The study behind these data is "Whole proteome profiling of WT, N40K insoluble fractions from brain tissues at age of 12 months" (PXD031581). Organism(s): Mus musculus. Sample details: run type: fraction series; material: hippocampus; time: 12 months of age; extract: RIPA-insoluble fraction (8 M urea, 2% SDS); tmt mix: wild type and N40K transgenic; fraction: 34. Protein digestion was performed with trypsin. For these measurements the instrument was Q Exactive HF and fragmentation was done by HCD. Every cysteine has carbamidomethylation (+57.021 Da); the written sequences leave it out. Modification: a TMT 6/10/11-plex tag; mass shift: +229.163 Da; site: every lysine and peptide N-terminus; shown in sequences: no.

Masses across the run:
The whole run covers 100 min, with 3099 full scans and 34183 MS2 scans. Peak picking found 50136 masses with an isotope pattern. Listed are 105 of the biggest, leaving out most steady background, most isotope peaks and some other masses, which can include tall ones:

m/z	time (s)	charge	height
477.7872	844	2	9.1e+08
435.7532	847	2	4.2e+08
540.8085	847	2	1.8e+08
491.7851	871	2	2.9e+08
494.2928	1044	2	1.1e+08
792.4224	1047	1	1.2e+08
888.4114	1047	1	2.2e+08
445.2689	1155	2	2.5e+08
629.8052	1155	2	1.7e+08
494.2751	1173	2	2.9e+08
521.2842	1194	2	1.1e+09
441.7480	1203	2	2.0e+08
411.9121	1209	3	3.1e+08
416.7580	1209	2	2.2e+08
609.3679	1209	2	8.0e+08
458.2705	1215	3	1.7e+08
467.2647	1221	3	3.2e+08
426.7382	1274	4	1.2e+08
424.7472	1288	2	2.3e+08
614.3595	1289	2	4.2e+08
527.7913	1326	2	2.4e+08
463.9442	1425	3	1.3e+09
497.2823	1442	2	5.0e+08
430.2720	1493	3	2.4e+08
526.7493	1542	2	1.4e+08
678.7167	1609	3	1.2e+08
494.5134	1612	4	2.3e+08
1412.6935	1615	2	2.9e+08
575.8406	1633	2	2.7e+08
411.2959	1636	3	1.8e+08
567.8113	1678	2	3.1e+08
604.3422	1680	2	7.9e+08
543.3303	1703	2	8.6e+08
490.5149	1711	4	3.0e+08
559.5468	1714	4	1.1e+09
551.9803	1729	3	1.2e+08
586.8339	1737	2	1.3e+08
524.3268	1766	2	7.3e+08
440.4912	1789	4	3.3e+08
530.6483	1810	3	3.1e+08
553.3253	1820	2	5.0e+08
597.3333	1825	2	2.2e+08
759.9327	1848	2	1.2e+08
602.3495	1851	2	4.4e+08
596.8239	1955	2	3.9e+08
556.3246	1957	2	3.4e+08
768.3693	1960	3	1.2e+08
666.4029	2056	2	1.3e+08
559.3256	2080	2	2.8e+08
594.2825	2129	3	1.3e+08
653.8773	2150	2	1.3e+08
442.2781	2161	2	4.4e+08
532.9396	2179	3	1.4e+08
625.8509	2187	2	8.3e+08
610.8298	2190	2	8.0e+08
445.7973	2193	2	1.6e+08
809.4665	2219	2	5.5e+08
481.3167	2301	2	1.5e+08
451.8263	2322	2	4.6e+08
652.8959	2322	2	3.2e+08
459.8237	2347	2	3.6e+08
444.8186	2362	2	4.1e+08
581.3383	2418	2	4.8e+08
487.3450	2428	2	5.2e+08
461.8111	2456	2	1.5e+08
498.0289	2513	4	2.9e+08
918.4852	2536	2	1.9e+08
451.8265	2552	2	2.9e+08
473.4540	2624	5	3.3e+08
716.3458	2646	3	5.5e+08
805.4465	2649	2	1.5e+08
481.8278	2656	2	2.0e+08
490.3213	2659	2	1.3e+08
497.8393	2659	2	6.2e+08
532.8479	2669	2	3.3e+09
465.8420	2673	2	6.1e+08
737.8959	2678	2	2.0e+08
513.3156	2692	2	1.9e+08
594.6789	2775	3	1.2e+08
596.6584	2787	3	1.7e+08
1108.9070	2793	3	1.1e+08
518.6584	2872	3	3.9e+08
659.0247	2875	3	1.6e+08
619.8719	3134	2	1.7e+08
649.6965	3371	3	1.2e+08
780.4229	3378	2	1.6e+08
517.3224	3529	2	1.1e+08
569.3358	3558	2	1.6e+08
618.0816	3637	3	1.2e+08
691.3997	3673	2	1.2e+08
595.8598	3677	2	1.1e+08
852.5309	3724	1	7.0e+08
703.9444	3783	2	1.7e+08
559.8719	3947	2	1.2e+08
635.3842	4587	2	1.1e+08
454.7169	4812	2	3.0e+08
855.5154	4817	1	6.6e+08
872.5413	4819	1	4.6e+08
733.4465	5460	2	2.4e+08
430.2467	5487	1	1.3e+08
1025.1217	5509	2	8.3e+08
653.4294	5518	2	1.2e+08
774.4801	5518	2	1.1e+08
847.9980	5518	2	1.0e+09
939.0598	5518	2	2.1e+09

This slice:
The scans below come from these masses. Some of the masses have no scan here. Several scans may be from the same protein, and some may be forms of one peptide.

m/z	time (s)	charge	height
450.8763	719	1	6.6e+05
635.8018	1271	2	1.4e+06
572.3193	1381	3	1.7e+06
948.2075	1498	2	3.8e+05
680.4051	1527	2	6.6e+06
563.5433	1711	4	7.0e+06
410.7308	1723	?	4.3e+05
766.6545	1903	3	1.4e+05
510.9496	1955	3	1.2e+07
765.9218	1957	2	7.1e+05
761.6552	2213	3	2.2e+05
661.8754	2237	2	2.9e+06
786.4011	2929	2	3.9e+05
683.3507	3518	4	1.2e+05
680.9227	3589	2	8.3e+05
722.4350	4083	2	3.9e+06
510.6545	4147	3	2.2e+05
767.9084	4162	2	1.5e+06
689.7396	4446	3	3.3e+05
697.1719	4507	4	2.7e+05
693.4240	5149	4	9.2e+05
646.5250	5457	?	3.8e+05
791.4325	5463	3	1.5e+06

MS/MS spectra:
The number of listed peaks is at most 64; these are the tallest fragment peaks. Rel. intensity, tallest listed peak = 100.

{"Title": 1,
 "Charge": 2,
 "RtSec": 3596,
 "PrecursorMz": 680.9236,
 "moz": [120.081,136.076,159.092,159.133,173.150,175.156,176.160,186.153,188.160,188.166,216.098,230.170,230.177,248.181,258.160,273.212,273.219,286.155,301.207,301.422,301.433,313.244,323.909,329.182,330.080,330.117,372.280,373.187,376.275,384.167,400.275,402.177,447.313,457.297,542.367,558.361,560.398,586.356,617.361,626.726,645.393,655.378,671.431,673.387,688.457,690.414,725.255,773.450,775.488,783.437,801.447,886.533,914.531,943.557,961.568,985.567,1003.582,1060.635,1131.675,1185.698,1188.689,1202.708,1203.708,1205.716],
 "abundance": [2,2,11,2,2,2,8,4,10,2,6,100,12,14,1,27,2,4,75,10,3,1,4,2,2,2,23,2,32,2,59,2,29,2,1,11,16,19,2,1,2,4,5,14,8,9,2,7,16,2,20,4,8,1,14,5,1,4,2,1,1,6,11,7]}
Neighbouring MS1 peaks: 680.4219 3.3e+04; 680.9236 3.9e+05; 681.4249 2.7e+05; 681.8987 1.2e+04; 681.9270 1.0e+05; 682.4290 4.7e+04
Peptide call: AVWSQLAK [99%]
Marked peaks: cleaved tag 230.170 | b1 301.207 | b2 400.275 | y1 376.275 | y2 447.313 | a1 273.212 | a2 372.280 | b5 801.447 | b3 586.356 | y3 560.398 | y5 775.488 | y6 961.568 | b4 673.387 | a3 558.361 | imm(W) 159.092 | y4 688.457 | b6 914.531 | a5 773.450 | int. SQ 216.098 | y4-NH3 671.431 | b7 985.567 | y7 1060.635 | a6 886.533 | int. VW 286.155 | b4-H2O 655.378 | b5-H2O 783.437 | int. WSQ-H2O 384.167 | int. WSQ 402.177 | int. VWS 373.187 | a4 645.393 | int. SQL 329.182 | y6-H2O 943.557 | int. VW-CO 258.160

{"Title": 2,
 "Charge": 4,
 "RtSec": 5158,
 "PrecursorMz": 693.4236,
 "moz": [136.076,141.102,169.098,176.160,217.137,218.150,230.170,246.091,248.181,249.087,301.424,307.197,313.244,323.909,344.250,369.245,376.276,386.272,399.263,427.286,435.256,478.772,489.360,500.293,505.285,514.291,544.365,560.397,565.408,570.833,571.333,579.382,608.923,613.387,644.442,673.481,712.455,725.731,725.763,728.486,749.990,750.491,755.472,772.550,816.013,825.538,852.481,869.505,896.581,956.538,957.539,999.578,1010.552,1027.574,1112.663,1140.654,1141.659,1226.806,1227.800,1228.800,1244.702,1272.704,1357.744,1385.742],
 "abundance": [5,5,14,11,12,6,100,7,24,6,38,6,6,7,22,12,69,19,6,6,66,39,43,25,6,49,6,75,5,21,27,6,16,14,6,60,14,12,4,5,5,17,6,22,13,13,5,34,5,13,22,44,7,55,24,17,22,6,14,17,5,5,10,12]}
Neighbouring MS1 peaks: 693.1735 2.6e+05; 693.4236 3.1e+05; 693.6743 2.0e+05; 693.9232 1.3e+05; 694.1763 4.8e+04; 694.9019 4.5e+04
Peptide call: RPISADSAIMNPASKVIALK picked at isotope +1 [99%]
Marked peaks: cleaved tag 230.170 | y3 560.397 | y1 376.276 | b6++ 435.256 | y4 673.481 | b8 1027.574 | b8++ 514.291 | a8 999.578 | y2 489.360 | b7++ 478.772 | b6 869.505 | b9++ isotope 571.333 | a9 1112.663 | b9 isotope 1141.659 | b7 isotope 957.539 | y5 772.550 | b9++ 570.833 | b1 386.272 | y10++ isotope 750.491 | b9 1140.654 | y7++ 608.923 | int. PA 169.098 | int. PASKV 712.455 | int. PASK 613.387 | b7 956.538 | int. PASKVI 825.538 | b11 1385.742 | a11 1357.744 | int. MN 246.091 | b8-NH3 1010.552 | y8++ 644.442 | int. SKV 544.365 | b8-H2O++ 505.285 | b3-NH3 579.382 | int. PA-CO 141.102 | b6-NH3 852.481 | y10++ 749.990 | y6++ 565.408

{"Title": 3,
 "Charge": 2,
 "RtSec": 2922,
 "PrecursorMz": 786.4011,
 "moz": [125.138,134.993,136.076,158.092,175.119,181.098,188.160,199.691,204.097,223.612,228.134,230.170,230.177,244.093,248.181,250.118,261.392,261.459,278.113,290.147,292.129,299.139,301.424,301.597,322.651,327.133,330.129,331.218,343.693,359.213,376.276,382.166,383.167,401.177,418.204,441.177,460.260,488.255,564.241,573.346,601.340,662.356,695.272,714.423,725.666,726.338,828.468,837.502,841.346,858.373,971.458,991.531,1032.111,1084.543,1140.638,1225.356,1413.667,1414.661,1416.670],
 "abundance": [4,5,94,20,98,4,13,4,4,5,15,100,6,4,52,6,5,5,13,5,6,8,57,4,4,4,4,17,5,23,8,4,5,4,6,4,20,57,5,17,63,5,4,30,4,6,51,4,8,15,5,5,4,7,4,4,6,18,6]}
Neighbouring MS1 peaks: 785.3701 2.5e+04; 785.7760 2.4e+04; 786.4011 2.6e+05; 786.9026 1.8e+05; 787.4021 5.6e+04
Peptide call: EELINYYQDR [99%]
Marked peaks: cleaved tag 230.170 | y1 175.119 | imm(Y) 136.076 | b3 601.340 | b2 488.255 | b5 828.468 | b4 714.423 | b1 359.213 | y1-NH3 158.092 | a2 460.260 | a1 331.218 | a3 573.346 | int. IN 228.134 | y6 858.373 | int. NY 278.113 | y6-NH3 841.346 | int. YY-CO 299.139 | y8 1084.543 | int. YQ 292.129 | y3 418.204 | int. NY-CO 250.118 | y2 290.147 | y4-NH3 564.241 | b6 991.531 | y7 971.458 | int. NYY 441.177 | int. QD 244.093 | int. YY 327.133 | y3-NH3 401.177

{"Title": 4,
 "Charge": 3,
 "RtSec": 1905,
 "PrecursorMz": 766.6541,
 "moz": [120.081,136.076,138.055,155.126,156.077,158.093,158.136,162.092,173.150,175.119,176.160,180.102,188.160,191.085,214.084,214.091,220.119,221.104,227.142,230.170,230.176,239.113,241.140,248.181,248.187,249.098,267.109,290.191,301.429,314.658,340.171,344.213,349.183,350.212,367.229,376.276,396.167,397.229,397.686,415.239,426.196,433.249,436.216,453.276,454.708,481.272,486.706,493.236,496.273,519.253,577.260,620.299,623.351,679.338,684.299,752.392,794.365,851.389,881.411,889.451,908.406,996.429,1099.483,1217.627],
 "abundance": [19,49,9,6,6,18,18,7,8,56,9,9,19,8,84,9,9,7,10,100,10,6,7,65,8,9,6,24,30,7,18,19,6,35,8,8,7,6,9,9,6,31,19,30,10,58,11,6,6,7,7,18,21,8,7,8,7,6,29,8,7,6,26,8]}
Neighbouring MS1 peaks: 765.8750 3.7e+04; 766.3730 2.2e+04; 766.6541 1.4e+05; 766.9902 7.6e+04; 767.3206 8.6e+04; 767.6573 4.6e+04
Peptide call: GGHM[Oxidation]DDGGYSMNFTM[Oxidation]SSSR [70%]; or GGHM[Oxidation]DDGGYSM[Oxidation]NFTMSSSR [15%]
The doubt is over which residue is modified.
Marked peaks for the leading candidate: cleaved tag 230.170 | b3 481.272 | y1 175.119 | imm(Y) 136.076 | a3 453.276 | y8-CH4SO 881.411 | y10-CH4SO 1099.483 | b2 344.213 | imm(F) 120.081 | y4 436.216 | y1-NH3 158.093 | y6-CH4SO 620.299 | b8++ 486.706 | b5-CH4SO 679.338 | y5-CH4SO 519.253 | b3++ 241.140 | b4++ 314.658 | b8-CH4SO 908.406 | y6 684.299 | b6-CH4SO 794.365 | y3 349.183 | b7-CH4SO 851.389

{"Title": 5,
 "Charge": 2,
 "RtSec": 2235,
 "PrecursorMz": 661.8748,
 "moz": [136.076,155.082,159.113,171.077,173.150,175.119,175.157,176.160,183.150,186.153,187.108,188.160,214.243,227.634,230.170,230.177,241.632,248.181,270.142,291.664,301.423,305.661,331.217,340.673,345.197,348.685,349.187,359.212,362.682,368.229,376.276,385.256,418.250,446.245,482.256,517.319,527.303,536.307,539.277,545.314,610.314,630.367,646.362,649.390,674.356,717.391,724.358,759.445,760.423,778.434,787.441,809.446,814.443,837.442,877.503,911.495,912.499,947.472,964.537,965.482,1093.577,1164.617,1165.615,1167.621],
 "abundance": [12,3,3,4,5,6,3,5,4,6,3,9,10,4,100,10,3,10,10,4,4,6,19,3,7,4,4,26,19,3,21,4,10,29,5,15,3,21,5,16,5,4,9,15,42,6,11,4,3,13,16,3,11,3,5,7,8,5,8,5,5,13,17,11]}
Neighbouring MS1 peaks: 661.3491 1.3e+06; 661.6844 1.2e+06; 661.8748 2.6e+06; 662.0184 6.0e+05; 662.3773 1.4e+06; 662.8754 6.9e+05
Peptide call: Q[Deamidated]SVELCK [99%]
Marked peaks: cleaved tag 230.170 | b4 674.356 | b2 446.245 | b1 359.212 | y1 376.276 | y2 536.307 | a1 331.217 | b3 545.314 | b5 787.441 | a3 517.319 | y3 649.390 | y4 778.434 | a2 418.250 | a4 646.362 | y6 964.537 | b6 947.472 | y5 877.503 | a5 759.445 | y4-H2O 760.423 | b3-H2O 527.303

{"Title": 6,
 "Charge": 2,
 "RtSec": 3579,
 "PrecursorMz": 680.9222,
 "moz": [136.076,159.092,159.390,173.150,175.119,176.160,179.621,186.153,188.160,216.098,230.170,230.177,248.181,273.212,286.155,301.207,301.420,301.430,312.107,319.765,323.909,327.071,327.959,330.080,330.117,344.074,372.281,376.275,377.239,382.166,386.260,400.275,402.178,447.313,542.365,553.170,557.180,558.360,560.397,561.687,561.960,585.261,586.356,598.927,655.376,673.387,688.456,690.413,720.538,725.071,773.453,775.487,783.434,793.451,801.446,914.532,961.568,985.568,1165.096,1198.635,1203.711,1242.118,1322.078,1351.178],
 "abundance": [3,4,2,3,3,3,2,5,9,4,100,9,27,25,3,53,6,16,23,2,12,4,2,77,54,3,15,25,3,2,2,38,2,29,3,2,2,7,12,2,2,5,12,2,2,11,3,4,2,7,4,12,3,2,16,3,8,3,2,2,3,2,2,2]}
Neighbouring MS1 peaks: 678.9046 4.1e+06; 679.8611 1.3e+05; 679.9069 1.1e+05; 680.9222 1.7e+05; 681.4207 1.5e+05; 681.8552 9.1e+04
Same precursor as scan 1 and at about the same time. Shared peaks include that scan's b6, b7, y1, y2, y3, y4, y5 and y6.
Peptide call: AVWSQLAK [99%]
Marked peaks: cleaved tag 230.170 | b1 301.207 | b2 400.275 | y2 447.313 | y1 376.275 | a1 273.212 | b5 801.446 | a2 372.281 | b3 586.356 | y5 775.487 | y3 560.397 | b4 673.387 | y6 961.568 | a3 558.360 | a5 773.453 | imm(W) 159.092 | b6 914.532 | y4 688.456 | b7 985.568 | b5-H2O 783.434 | b4-H2O 655.376 | int. WSQ 402.178

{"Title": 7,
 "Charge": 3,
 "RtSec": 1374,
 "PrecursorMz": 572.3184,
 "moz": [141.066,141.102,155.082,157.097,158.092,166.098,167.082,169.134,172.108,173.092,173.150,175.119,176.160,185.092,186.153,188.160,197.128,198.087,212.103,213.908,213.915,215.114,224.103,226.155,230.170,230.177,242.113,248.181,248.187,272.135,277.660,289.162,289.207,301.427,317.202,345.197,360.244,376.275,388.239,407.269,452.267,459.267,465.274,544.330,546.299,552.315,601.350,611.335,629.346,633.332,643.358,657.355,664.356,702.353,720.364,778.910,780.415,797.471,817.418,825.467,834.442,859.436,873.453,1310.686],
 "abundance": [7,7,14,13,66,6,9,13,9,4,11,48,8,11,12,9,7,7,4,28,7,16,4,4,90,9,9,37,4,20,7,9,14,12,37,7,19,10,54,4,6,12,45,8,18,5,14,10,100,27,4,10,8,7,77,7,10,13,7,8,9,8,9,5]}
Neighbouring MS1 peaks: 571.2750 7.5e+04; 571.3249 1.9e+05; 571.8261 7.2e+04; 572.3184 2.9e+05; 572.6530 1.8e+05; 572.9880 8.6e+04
Peptide call: SAPSGPVR[Methyl]SSSGLGGR [90%]
Marked peaks: b5 629.346 | cleaved tag 230.170 | y8 720.364 | y1-NH3 158.092 | b2 388.239 | y1 175.119 | b1 317.202 | y7 633.332 | y3-NH3 272.135 | a2 360.244 | y6 546.299 | y2-NH3 215.114 | int. GP 155.082 | a5 601.350 | a1 289.207 | int. PV-CO 169.134 | int. PS-CO 157.097 | a7 797.471 | y5 459.267 | int. PS 185.092 | b12++ 657.355 | b5-H2O 611.335 | int. PS-H2O 167.082 | int. PSG 242.113 | y3 289.162 | y9-NH3 873.453 | b7 825.467 | y14++ 664.356 | y8-H2O 702.353 | int. PV 197.128 | y14-NH3 1310.686 | int. PSG-H2O 224.103

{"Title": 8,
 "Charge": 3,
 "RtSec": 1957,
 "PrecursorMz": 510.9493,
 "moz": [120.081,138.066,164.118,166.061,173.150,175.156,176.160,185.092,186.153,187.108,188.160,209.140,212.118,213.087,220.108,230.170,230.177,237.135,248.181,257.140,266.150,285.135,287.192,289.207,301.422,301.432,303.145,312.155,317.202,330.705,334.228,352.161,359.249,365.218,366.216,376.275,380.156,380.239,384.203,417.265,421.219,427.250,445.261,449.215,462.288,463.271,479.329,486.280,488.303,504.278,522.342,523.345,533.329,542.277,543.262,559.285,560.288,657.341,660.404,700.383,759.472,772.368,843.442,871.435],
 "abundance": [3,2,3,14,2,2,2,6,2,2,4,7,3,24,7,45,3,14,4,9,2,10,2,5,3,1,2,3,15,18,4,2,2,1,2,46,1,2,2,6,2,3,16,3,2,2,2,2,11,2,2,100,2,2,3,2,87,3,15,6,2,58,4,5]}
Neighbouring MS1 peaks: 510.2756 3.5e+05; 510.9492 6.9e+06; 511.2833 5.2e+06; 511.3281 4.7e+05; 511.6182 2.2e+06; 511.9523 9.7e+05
Peptide call: SQDPDVHFK [99%]
Marked peaks: y2 523.345 | b3 560.288 | b5 772.368 | y1 376.275 | cleaved tag 230.170 | int. DP 213.087 | y3++ 330.705 | b2 445.261 | y3 660.404 | b1 317.202 | int. VH 237.135 | int. HF 285.135 | int. HF-CO 257.140 | int. VH-CO 209.140 | int. DP-CO 185.092 | a2 417.265 | b6 871.435 | a1 289.207 | a6 843.442 | b2-H2O 427.250 | imm(F) 120.081 | b3-NH3 543.262 | int. PDVH 449.215 | b4 657.341 | int. PDV 312.155 | b3-H2O 542.277 | y1-NH3 359.249 | int. VHF 384.203 | y6++ 486.280 | y4 759.472 | int. DVH 352.161 | y4++ 380.239

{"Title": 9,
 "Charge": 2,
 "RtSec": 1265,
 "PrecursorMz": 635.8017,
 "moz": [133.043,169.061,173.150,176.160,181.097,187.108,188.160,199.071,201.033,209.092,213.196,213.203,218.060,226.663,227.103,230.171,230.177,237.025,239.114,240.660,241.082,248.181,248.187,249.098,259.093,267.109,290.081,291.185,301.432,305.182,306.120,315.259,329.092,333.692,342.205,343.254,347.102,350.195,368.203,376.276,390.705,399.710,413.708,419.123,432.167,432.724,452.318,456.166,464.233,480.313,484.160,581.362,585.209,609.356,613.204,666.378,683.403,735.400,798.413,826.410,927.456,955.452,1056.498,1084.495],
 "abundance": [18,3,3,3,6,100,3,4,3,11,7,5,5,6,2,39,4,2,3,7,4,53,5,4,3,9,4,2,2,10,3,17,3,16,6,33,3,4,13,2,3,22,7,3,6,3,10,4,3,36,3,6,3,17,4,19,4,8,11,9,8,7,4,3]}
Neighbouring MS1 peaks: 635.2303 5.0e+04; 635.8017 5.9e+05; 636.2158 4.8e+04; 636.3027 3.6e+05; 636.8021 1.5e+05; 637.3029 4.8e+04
Peptide call: IHEGCEEPA [99%]
Marked peaks: y2 187.108 | cleaved tag 230.171 | b2 480.313 | b1 343.254 | b4 666.378 | imm(C(cam)) 133.043 | a1 315.259 | b3 609.356 | b4++ 333.692 | int. EP-H2O 209.092 | a5 798.413 | a2 452.318 | int. HE 267.109 | b5 826.410 | a6 927.456 | b6 955.452 | b5++ 413.708 | a3 581.362 | int. GC 218.060 | a7 1056.498 | int. EE-H2O 241.082 | int. HE-H2O 249.098 | int. CE 290.081 | int. EGC-H2O 329.092 | b7 1084.495 | int. HEGC 484.160 | int. EGC 347.102 | int. CEE 419.123 | int. EE 259.093 | int. HE-CO 239.114 | int. EP 227.103

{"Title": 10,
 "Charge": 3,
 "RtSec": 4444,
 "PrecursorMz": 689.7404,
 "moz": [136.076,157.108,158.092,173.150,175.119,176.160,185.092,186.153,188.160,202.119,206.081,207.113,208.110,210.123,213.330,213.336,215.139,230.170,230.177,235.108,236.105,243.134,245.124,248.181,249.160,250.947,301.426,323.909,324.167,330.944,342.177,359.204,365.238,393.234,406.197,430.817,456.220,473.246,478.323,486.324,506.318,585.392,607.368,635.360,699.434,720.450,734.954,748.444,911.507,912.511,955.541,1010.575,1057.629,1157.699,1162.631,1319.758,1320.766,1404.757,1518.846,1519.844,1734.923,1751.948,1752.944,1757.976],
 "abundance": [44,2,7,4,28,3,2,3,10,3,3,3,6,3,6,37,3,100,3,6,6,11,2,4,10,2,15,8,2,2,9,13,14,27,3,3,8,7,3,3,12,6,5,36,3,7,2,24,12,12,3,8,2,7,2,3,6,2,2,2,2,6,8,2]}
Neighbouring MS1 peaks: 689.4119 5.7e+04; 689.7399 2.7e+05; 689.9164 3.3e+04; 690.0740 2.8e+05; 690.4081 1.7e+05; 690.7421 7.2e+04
Peptide call: YIEIYVQKVNPSR [99%]
Marked peaks: cleaved tag 230.170 | imm(Y) 136.076 | b3 635.360 | y1 175.119 | b1 393.234 | b4 748.444 | a1 365.238 | y3 359.204 | b5 isotope 912.511 | b2 506.318 | b5 911.507 | int. IE 243.134 | y3-NH3 342.177 | y4-NH3 456.220 | b6 1010.575 | a4 720.450 | y4 473.246 | y1-NH3 158.092 | int. VQK 585.392 | a3 607.368 | int. IE-CO 215.139 | int. EIY 406.197 | a2 478.323 | y9 1319.758 | int. QKVN 699.434 | int. QK 486.324 | y2-NH3 245.124 | y7 1057.629 | y1-H2O 157.108 | int. PS 185.092

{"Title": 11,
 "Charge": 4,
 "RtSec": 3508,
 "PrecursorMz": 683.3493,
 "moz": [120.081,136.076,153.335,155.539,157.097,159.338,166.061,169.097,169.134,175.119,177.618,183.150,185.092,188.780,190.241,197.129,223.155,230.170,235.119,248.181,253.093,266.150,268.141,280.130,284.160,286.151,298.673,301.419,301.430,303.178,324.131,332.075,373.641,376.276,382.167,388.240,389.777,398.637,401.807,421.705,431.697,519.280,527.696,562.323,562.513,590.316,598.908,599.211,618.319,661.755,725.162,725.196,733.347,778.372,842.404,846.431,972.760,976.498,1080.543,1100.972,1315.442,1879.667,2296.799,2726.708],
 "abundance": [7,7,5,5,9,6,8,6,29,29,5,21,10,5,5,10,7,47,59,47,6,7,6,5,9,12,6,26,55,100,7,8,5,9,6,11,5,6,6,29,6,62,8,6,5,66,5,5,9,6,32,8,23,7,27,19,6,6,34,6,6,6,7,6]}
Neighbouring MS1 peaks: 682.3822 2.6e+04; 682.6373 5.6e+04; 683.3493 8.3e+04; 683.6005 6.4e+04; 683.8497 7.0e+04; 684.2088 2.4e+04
Peptide call: SAMAHDPISPVLSDPHLDTVDQR [90%]
Marked peaks: y2 303.178 | b4 590.316 | b3 519.280 | int. PH 235.119 | cleaved tag 230.170 | y9 1080.543 | b6++ 421.705 | y1 175.119 | int. PV-CO 169.134 | b6 842.404 | y6 733.347 | y7 846.431 | y2-NH3 286.151 | b2 388.240 | int. PV 197.129 | int. SP 185.092 | int. SP-CO 157.097 | int. SPV 284.160 | y5 618.319 | int. SPV-H2O 266.150 | int. AHD 324.131 | int. HD 253.093 | a4 562.323

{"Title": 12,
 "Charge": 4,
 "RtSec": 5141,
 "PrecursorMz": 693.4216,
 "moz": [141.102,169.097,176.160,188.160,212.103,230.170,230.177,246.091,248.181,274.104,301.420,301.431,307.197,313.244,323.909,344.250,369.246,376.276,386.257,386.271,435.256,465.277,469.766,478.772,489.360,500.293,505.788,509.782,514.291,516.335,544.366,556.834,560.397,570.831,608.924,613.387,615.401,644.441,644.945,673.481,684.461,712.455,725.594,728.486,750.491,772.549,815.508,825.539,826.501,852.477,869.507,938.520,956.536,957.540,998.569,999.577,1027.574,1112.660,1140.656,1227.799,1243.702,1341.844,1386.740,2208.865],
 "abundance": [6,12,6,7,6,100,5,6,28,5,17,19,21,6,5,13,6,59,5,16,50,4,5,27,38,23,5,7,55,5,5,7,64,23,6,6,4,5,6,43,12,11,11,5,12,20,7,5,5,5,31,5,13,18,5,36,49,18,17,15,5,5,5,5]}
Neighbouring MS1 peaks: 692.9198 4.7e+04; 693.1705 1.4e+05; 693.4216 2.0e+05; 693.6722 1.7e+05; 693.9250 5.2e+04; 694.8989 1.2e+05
Peptide call: RPISADSAIMNPASKVIALK picked at isotope +1 [95%]
Marked peaks: cleaved tag 230.170 | y3 560.397 | y1 376.276 | b8++ 514.291 | b6++ 435.256 | b8 1027.574 | y4 673.481 | y2 489.360 | a8 999.577 | b6 869.507 | b7++ 478.772 | b9++ 570.831 | y5 772.549 | b7 isotope 957.540 | a9 1112.660 | b9 1140.656 | b1 386.271 | b7 956.536 | int. PA 169.097 | y9-NH3++ 684.461 | int. PASKV 712.455 | y11++ 815.508 | int. NP 212.103 | y8++ isotope 644.945 | int. PASK 613.387 | int. MN 246.091 | int. PA-CO 141.102 | y7++ 608.924 | y8++ 644.441 | int. SKV 544.366 | b7-H2O++ 469.766 | int. ASK 516.335 | int. PASKVI 825.539 | int. SAD 274.104 | b7-H2O 938.520 | b6-NH3 852.477 | int. ASKV 615.401

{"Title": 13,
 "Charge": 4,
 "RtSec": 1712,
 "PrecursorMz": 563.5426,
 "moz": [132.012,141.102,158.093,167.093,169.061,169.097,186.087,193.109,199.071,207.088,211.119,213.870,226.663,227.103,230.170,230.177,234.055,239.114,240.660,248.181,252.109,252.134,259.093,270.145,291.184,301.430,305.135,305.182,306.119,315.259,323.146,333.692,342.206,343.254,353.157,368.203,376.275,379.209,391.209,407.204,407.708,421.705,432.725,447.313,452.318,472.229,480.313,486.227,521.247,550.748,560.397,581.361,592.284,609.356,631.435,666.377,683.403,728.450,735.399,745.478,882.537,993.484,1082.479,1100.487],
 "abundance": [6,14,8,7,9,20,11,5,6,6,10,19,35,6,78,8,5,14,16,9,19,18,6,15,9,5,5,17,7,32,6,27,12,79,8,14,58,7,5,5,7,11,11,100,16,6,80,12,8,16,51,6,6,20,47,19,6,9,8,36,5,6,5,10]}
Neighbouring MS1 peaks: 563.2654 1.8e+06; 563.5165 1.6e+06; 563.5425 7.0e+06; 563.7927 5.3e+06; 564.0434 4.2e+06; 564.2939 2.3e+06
Peptide call: unassigned

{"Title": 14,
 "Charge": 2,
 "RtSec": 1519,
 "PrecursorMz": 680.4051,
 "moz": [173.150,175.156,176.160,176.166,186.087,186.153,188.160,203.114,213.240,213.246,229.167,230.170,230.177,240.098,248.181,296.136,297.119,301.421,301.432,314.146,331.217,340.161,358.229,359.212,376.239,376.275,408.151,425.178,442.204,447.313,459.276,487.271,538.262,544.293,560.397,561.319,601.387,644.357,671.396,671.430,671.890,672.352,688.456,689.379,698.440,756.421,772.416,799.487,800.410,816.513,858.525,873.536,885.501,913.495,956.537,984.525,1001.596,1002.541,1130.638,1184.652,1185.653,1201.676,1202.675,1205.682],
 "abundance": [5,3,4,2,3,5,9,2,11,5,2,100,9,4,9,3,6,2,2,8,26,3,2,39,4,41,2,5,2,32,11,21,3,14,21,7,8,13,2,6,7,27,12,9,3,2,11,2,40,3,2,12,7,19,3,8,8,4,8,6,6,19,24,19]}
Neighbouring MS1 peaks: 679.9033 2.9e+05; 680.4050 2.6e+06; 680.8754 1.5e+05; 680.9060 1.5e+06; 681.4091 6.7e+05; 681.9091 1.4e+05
Peptide call: EQGQQLAK [99%]
Marked peaks: cleaved tag 230.170 | y1 376.275 | b5 800.410 | b1 359.212 | y2 447.313 | b4 672.352 | a1 331.217 | b2 487.271 | y3 560.397 | b6 913.495 | b3 544.293 | a4 644.357 | y4 688.456 | y6 873.536 | a5 772.416 | a2 459.276 | y7 1001.596 | b7 984.525 | int. QGQ 314.146 | a6 885.501 | p-NH3++ 671.890 | y4-NH3 671.430 | y5 816.513 | int. QG 186.087 | a7 956.537 | y5-NH3 799.487 | p-H2O++ 671.396 | int. QGQQ 442.204

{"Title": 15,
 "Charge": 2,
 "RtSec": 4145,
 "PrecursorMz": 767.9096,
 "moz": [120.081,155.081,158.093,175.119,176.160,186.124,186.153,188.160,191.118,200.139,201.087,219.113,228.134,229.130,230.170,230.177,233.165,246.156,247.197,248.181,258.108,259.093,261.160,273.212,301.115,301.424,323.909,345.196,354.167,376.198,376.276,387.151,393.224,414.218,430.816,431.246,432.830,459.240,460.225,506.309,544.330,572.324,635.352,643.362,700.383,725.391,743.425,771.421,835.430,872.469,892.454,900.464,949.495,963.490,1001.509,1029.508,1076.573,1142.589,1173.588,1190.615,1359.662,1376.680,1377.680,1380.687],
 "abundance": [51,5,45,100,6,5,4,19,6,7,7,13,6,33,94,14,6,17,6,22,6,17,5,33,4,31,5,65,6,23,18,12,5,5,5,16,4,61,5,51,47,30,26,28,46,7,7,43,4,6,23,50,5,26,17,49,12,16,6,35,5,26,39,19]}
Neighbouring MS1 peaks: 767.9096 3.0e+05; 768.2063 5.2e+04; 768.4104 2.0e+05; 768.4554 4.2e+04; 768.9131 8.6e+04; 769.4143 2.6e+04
Peptide call: N[Deamidated]NLAGAEELFAR [99%]
Marked peaks: y1 175.119 | cleaved tag 230.170 | b1 345.196 | b2 459.240 | imm(F) 120.081 | y4 506.309 | b7 900.464 | b8 1029.508 | a3 544.330 | b5 700.383 | y1-NH3 158.093 | b6 771.421 | y11 1190.615 | y2-NH3 229.130 | b3 572.324 | b4 643.362 | y5 635.352 | y9 963.490 | y8 892.454 | y3-NH3 376.198 | int. EE 259.093 | y2 246.156 | a8 1001.509 | b9 1142.589 | a2 431.246 | int. FA 219.113 | y10 1076.573 | int. GAEE 387.151 | int. AE 201.087 | a6 743.425 | int. NL-CO 200.139 | y11-NH3 1173.588 | int. GAE 258.108 | int. FA-CO 191.118 | int. NL 228.134 | int. LF-CO 233.165 | a7 872.469 | int. LF 261.160 | y3 393.224 | y7 835.430

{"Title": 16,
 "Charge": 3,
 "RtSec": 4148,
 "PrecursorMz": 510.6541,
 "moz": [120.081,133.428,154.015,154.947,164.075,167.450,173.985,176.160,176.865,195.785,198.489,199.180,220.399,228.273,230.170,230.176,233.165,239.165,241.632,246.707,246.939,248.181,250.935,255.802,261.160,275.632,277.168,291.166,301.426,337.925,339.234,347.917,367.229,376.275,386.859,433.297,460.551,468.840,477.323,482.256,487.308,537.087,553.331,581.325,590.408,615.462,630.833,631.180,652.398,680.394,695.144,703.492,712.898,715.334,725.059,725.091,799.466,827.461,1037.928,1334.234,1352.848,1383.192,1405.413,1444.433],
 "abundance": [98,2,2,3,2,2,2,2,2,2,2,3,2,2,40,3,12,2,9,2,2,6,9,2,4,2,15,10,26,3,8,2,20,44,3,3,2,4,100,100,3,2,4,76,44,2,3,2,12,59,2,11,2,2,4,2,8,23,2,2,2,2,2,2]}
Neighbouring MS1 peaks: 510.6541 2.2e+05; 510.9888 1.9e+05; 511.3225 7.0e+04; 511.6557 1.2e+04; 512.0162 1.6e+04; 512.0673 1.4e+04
Peptide call: HDVVFLITK [99%]
Marked peaks: b2 482.256 | y2 477.323 | imm(F) 120.081 | b3 581.325 | b4 680.394 | y3 590.408 | y1 376.275 | cleaved tag 230.170 | b5 827.461 | b1 367.229 | int. FL-CO 233.165 | a4 652.398 | y4 703.492 | b3++ 291.166 | b2++ 241.632 | a5 799.466 | a1 339.234 | a3 553.331 | int. FL 261.160 | y2++ 239.165

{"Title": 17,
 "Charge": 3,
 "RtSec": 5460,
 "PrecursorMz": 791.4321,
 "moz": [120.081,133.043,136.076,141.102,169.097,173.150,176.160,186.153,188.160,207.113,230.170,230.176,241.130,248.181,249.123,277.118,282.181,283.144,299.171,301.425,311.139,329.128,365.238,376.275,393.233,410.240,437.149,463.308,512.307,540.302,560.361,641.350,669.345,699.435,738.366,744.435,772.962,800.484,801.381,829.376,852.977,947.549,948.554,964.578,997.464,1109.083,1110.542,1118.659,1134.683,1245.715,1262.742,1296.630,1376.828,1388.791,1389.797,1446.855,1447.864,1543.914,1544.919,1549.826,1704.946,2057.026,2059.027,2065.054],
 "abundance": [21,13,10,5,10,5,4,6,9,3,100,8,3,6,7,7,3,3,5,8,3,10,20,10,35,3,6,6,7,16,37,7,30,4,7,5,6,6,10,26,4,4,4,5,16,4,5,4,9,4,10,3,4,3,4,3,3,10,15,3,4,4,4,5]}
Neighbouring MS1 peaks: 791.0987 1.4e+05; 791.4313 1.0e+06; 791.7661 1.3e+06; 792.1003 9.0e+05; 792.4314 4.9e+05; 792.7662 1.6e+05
Peptide call: YFECPALQGIFTRPSK [99%]
Marked peaks: cleaved tag 230.170 | y3 560.361 | b1 393.233 | b3 669.345 | b4 829.376 | imm(F) 120.081 | a1 365.238 | b2 540.302 | b6 997.464 | y12 isotope 1544.919 | imm(C(cam)) 133.043 | int. CPA 329.128 | y12 1543.914 | y9 1262.742 | imm(Y) 136.076 | y1 376.275 | int. PA 169.097 | a4 801.381 | y8 1134.683 | int. FT 249.123 | int. FE 277.118 | a2 512.307 | a3 641.350 | y2 463.308 | int. FEC 437.149 | y5-NH3 800.484 | b7 1110.542 | y6 964.578 | int. PA-CO 141.102 | int. LQG 299.171 | y4-NH3 699.435 | y6-NH3 isotope 948.554 | y9-NH3 1245.715 | y6-NH3 947.549 | int. PALQ 410.240 | y11 isotope 1447.864 | int. PAL 282.181 | y11 1446.855

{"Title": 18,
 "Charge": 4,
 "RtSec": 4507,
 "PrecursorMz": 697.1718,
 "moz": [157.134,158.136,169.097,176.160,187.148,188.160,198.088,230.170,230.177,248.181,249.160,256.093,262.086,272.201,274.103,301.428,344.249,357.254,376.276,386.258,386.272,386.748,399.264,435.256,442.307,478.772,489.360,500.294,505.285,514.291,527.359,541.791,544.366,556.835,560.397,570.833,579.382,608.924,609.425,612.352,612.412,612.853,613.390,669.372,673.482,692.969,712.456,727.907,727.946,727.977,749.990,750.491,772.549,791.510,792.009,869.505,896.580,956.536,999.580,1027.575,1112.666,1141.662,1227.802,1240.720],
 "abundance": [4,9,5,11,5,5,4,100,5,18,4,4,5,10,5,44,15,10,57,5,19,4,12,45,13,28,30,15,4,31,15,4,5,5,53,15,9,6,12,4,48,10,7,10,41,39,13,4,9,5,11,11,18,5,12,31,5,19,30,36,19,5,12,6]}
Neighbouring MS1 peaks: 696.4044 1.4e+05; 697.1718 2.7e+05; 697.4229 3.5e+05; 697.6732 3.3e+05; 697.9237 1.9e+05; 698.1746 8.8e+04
Peptide call: RPISADSAIM[Oxidation]NPASKVIALK [99%]
Marked peaks: cleaved tag 230.170 | y1 376.276 | y3 560.397 | b6++ 435.256 | y4 673.482 | y9++ 692.969 | b8 1027.575 | b8++ 514.291 | b6 869.505 | y2 489.360 | a8 999.580 | b7++ 478.772 | b7 956.536 | b1 386.272 | y5 772.549 | b9++ 570.833 | int. PASKV 712.456 | y10++ isotope 750.491 | y10++ 749.990 | b3-NH3 579.382 | int. PASK 613.390 | y7++ 608.924 | int. PA 169.097 | int. M[Oxidation]N 262.086 | int. SAD 274.103 | int. SKV 544.366 | int. SAD-H2O 256.093 | b8-H2O++ 505.285

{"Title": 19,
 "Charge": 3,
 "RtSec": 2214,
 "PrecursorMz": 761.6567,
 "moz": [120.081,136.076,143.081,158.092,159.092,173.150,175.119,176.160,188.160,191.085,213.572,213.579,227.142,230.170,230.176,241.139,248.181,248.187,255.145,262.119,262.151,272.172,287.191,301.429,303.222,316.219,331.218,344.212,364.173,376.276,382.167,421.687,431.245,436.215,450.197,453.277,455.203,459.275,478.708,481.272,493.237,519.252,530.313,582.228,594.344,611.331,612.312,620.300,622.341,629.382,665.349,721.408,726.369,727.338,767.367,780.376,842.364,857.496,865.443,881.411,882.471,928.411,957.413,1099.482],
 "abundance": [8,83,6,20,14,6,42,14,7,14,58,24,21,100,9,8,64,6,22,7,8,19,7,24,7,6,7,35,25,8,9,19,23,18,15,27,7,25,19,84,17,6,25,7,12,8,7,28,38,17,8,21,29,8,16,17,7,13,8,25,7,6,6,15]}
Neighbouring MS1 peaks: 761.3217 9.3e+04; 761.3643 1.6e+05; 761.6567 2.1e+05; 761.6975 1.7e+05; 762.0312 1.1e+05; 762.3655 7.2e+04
Peptide call: GGHMDDGGYSM[Oxidation]NFTMSSSR picked at isotope +1 [70%]; or GGHMDDGGYSMNFTM[Oxidation]SSSR picked at isotope +1 [25%]
The doubt is over which residue is modified.
Marked peaks for the leading candidate: cleaved tag 230.170 | b3 481.272 | imm(Y) 136.076 | y1 175.119 | b2 344.212 | a3 453.277 | b5++ 364.173 | y1-NH3 158.092 | b8++ 478.708 | b6++ 421.687 | y4 436.215 | b7++ 450.197 | y10-CH4SO 1099.482 | y2 262.151 | b3++ 241.139 | imm(F) 120.081 | b5 727.338 | b4 612.312 | b6 842.364 | b1 287.191 | a2 316.219

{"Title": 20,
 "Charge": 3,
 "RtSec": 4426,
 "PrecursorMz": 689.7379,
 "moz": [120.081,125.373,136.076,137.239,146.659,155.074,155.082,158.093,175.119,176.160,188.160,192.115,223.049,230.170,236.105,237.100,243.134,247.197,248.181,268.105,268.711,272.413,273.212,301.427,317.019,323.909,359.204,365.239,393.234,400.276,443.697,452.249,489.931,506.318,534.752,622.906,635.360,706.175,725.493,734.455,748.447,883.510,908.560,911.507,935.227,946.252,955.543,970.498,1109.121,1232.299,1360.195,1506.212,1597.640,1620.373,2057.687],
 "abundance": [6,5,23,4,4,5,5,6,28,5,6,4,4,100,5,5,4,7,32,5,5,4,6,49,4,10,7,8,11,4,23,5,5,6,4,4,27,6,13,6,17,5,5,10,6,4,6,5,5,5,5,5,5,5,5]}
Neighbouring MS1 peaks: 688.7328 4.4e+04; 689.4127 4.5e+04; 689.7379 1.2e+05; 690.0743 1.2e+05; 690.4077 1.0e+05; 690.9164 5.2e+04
Same precursor as scan 10 and at about the same time. Shared peaks include that scan's b1, b2, b3, b4, b5, y1 and y3.
Peptide call: YIEIYVQKVNPSR [99%]
Marked peaks: cleaved tag 230.170 | y1 175.119 | b3 635.360 | imm(Y) 136.076 | b4 748.447 | b1 393.234 | b5 911.507 | a1 365.239 | y3 359.204 | b2 506.318 | y1-NH3 158.093 | a5 883.510

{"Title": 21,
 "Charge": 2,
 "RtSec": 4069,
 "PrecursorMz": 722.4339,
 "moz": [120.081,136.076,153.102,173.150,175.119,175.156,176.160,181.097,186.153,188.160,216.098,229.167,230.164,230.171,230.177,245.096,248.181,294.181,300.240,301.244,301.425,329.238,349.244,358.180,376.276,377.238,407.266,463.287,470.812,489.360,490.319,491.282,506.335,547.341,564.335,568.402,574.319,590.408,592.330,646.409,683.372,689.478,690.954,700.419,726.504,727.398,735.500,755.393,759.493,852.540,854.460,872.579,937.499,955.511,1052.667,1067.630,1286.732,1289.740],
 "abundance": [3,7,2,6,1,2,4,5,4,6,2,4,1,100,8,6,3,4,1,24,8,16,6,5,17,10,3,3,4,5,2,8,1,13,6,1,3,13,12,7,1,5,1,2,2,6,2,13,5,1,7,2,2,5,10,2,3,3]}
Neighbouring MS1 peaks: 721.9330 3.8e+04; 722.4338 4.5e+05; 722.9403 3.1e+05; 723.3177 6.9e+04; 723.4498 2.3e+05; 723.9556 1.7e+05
Peptide call: FNTYVTLK [99%]
Marked peaks: cleaved tag 230.171 | y1 376.276 | y3 590.408 | b4 755.393 | b3 592.330 | b1 377.238 | b2 491.282 | b5 854.460 | imm(Y) 136.076 | a3 564.335 | a4 727.398 | a1 349.244 | y2 489.360 | b6 955.511 | y4 689.478 | a2 463.287 | b3-H2O 574.319 | imm(F) 120.081 | y7 1067.630 | b6-H2O 937.499 | y5 852.540

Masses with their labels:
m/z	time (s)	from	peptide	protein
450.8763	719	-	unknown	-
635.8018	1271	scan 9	IHEGCEEPA	Cltc
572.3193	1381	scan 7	SAPSGPVR[Methyl]SSSGLGGR	Rbmx
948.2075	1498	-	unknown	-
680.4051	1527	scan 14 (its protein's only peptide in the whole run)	EQGQQLAK	Rab15 (rests on one peptide)
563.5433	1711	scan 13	unknown	-
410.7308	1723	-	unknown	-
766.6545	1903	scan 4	GGHM[Oxidation]DDGGYSMNFTM[Oxidation]SSSR (site uncertain)	Rbmx
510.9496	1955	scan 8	SQDPDVHFK	Cltc
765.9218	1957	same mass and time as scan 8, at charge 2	SQDPDVHFK	Cltc
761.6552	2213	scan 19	GGHMDDGGYSM[Oxidation]NFTMSSSR picked at isotope +1 (site uncertain)	Rbmx
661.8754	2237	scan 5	Q[Deamidated]SVELCK	Cltc
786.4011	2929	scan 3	EELINYYQDR	Cltc
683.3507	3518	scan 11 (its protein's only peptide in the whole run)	SAMAHDPISPVLSDPHLDTVDQR	Fam20b (rests on one peptide)
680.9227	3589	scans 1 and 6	AVWSQLAK	Cltc
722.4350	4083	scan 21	FNTYVTLK	Unc13a (or a close relative)
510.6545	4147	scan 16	HDVVFLITK	Cltc
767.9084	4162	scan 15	N[Deamidated]NLAGAEELFAR	Cltc
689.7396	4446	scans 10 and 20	YIEIYVQKVNPSR	Cltc
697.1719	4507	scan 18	RPISADSAIM[Oxidation]NPASKVIALK	Cltc
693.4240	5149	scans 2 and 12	RPISADSAIMNPASKVIALK picked at isotope +1	Cltc
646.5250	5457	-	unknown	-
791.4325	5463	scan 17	YFECPALQGIFTRPSK	Clip2

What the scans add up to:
- Scans 1, 2, 3, 5, 6, 8, 9, 10, 12, 15, 16, 18 and 20: 9 peptides of Clathrin heavy chain 1 (Cltc, Q68FD5). These scans cover residues 64-83, 270-278, 355-366, 722-730, 799-811, 866-874, 1106-1113, 1284-1293 and 1523-1529 of its 1675 residues.
- Scans 4, 7 and 19: 2 peptides of RNA-binding motif protein, X chromosome (Rbmx, Q9WV02). These scans cover residues 126-144 and 165-180 of its 391 residues.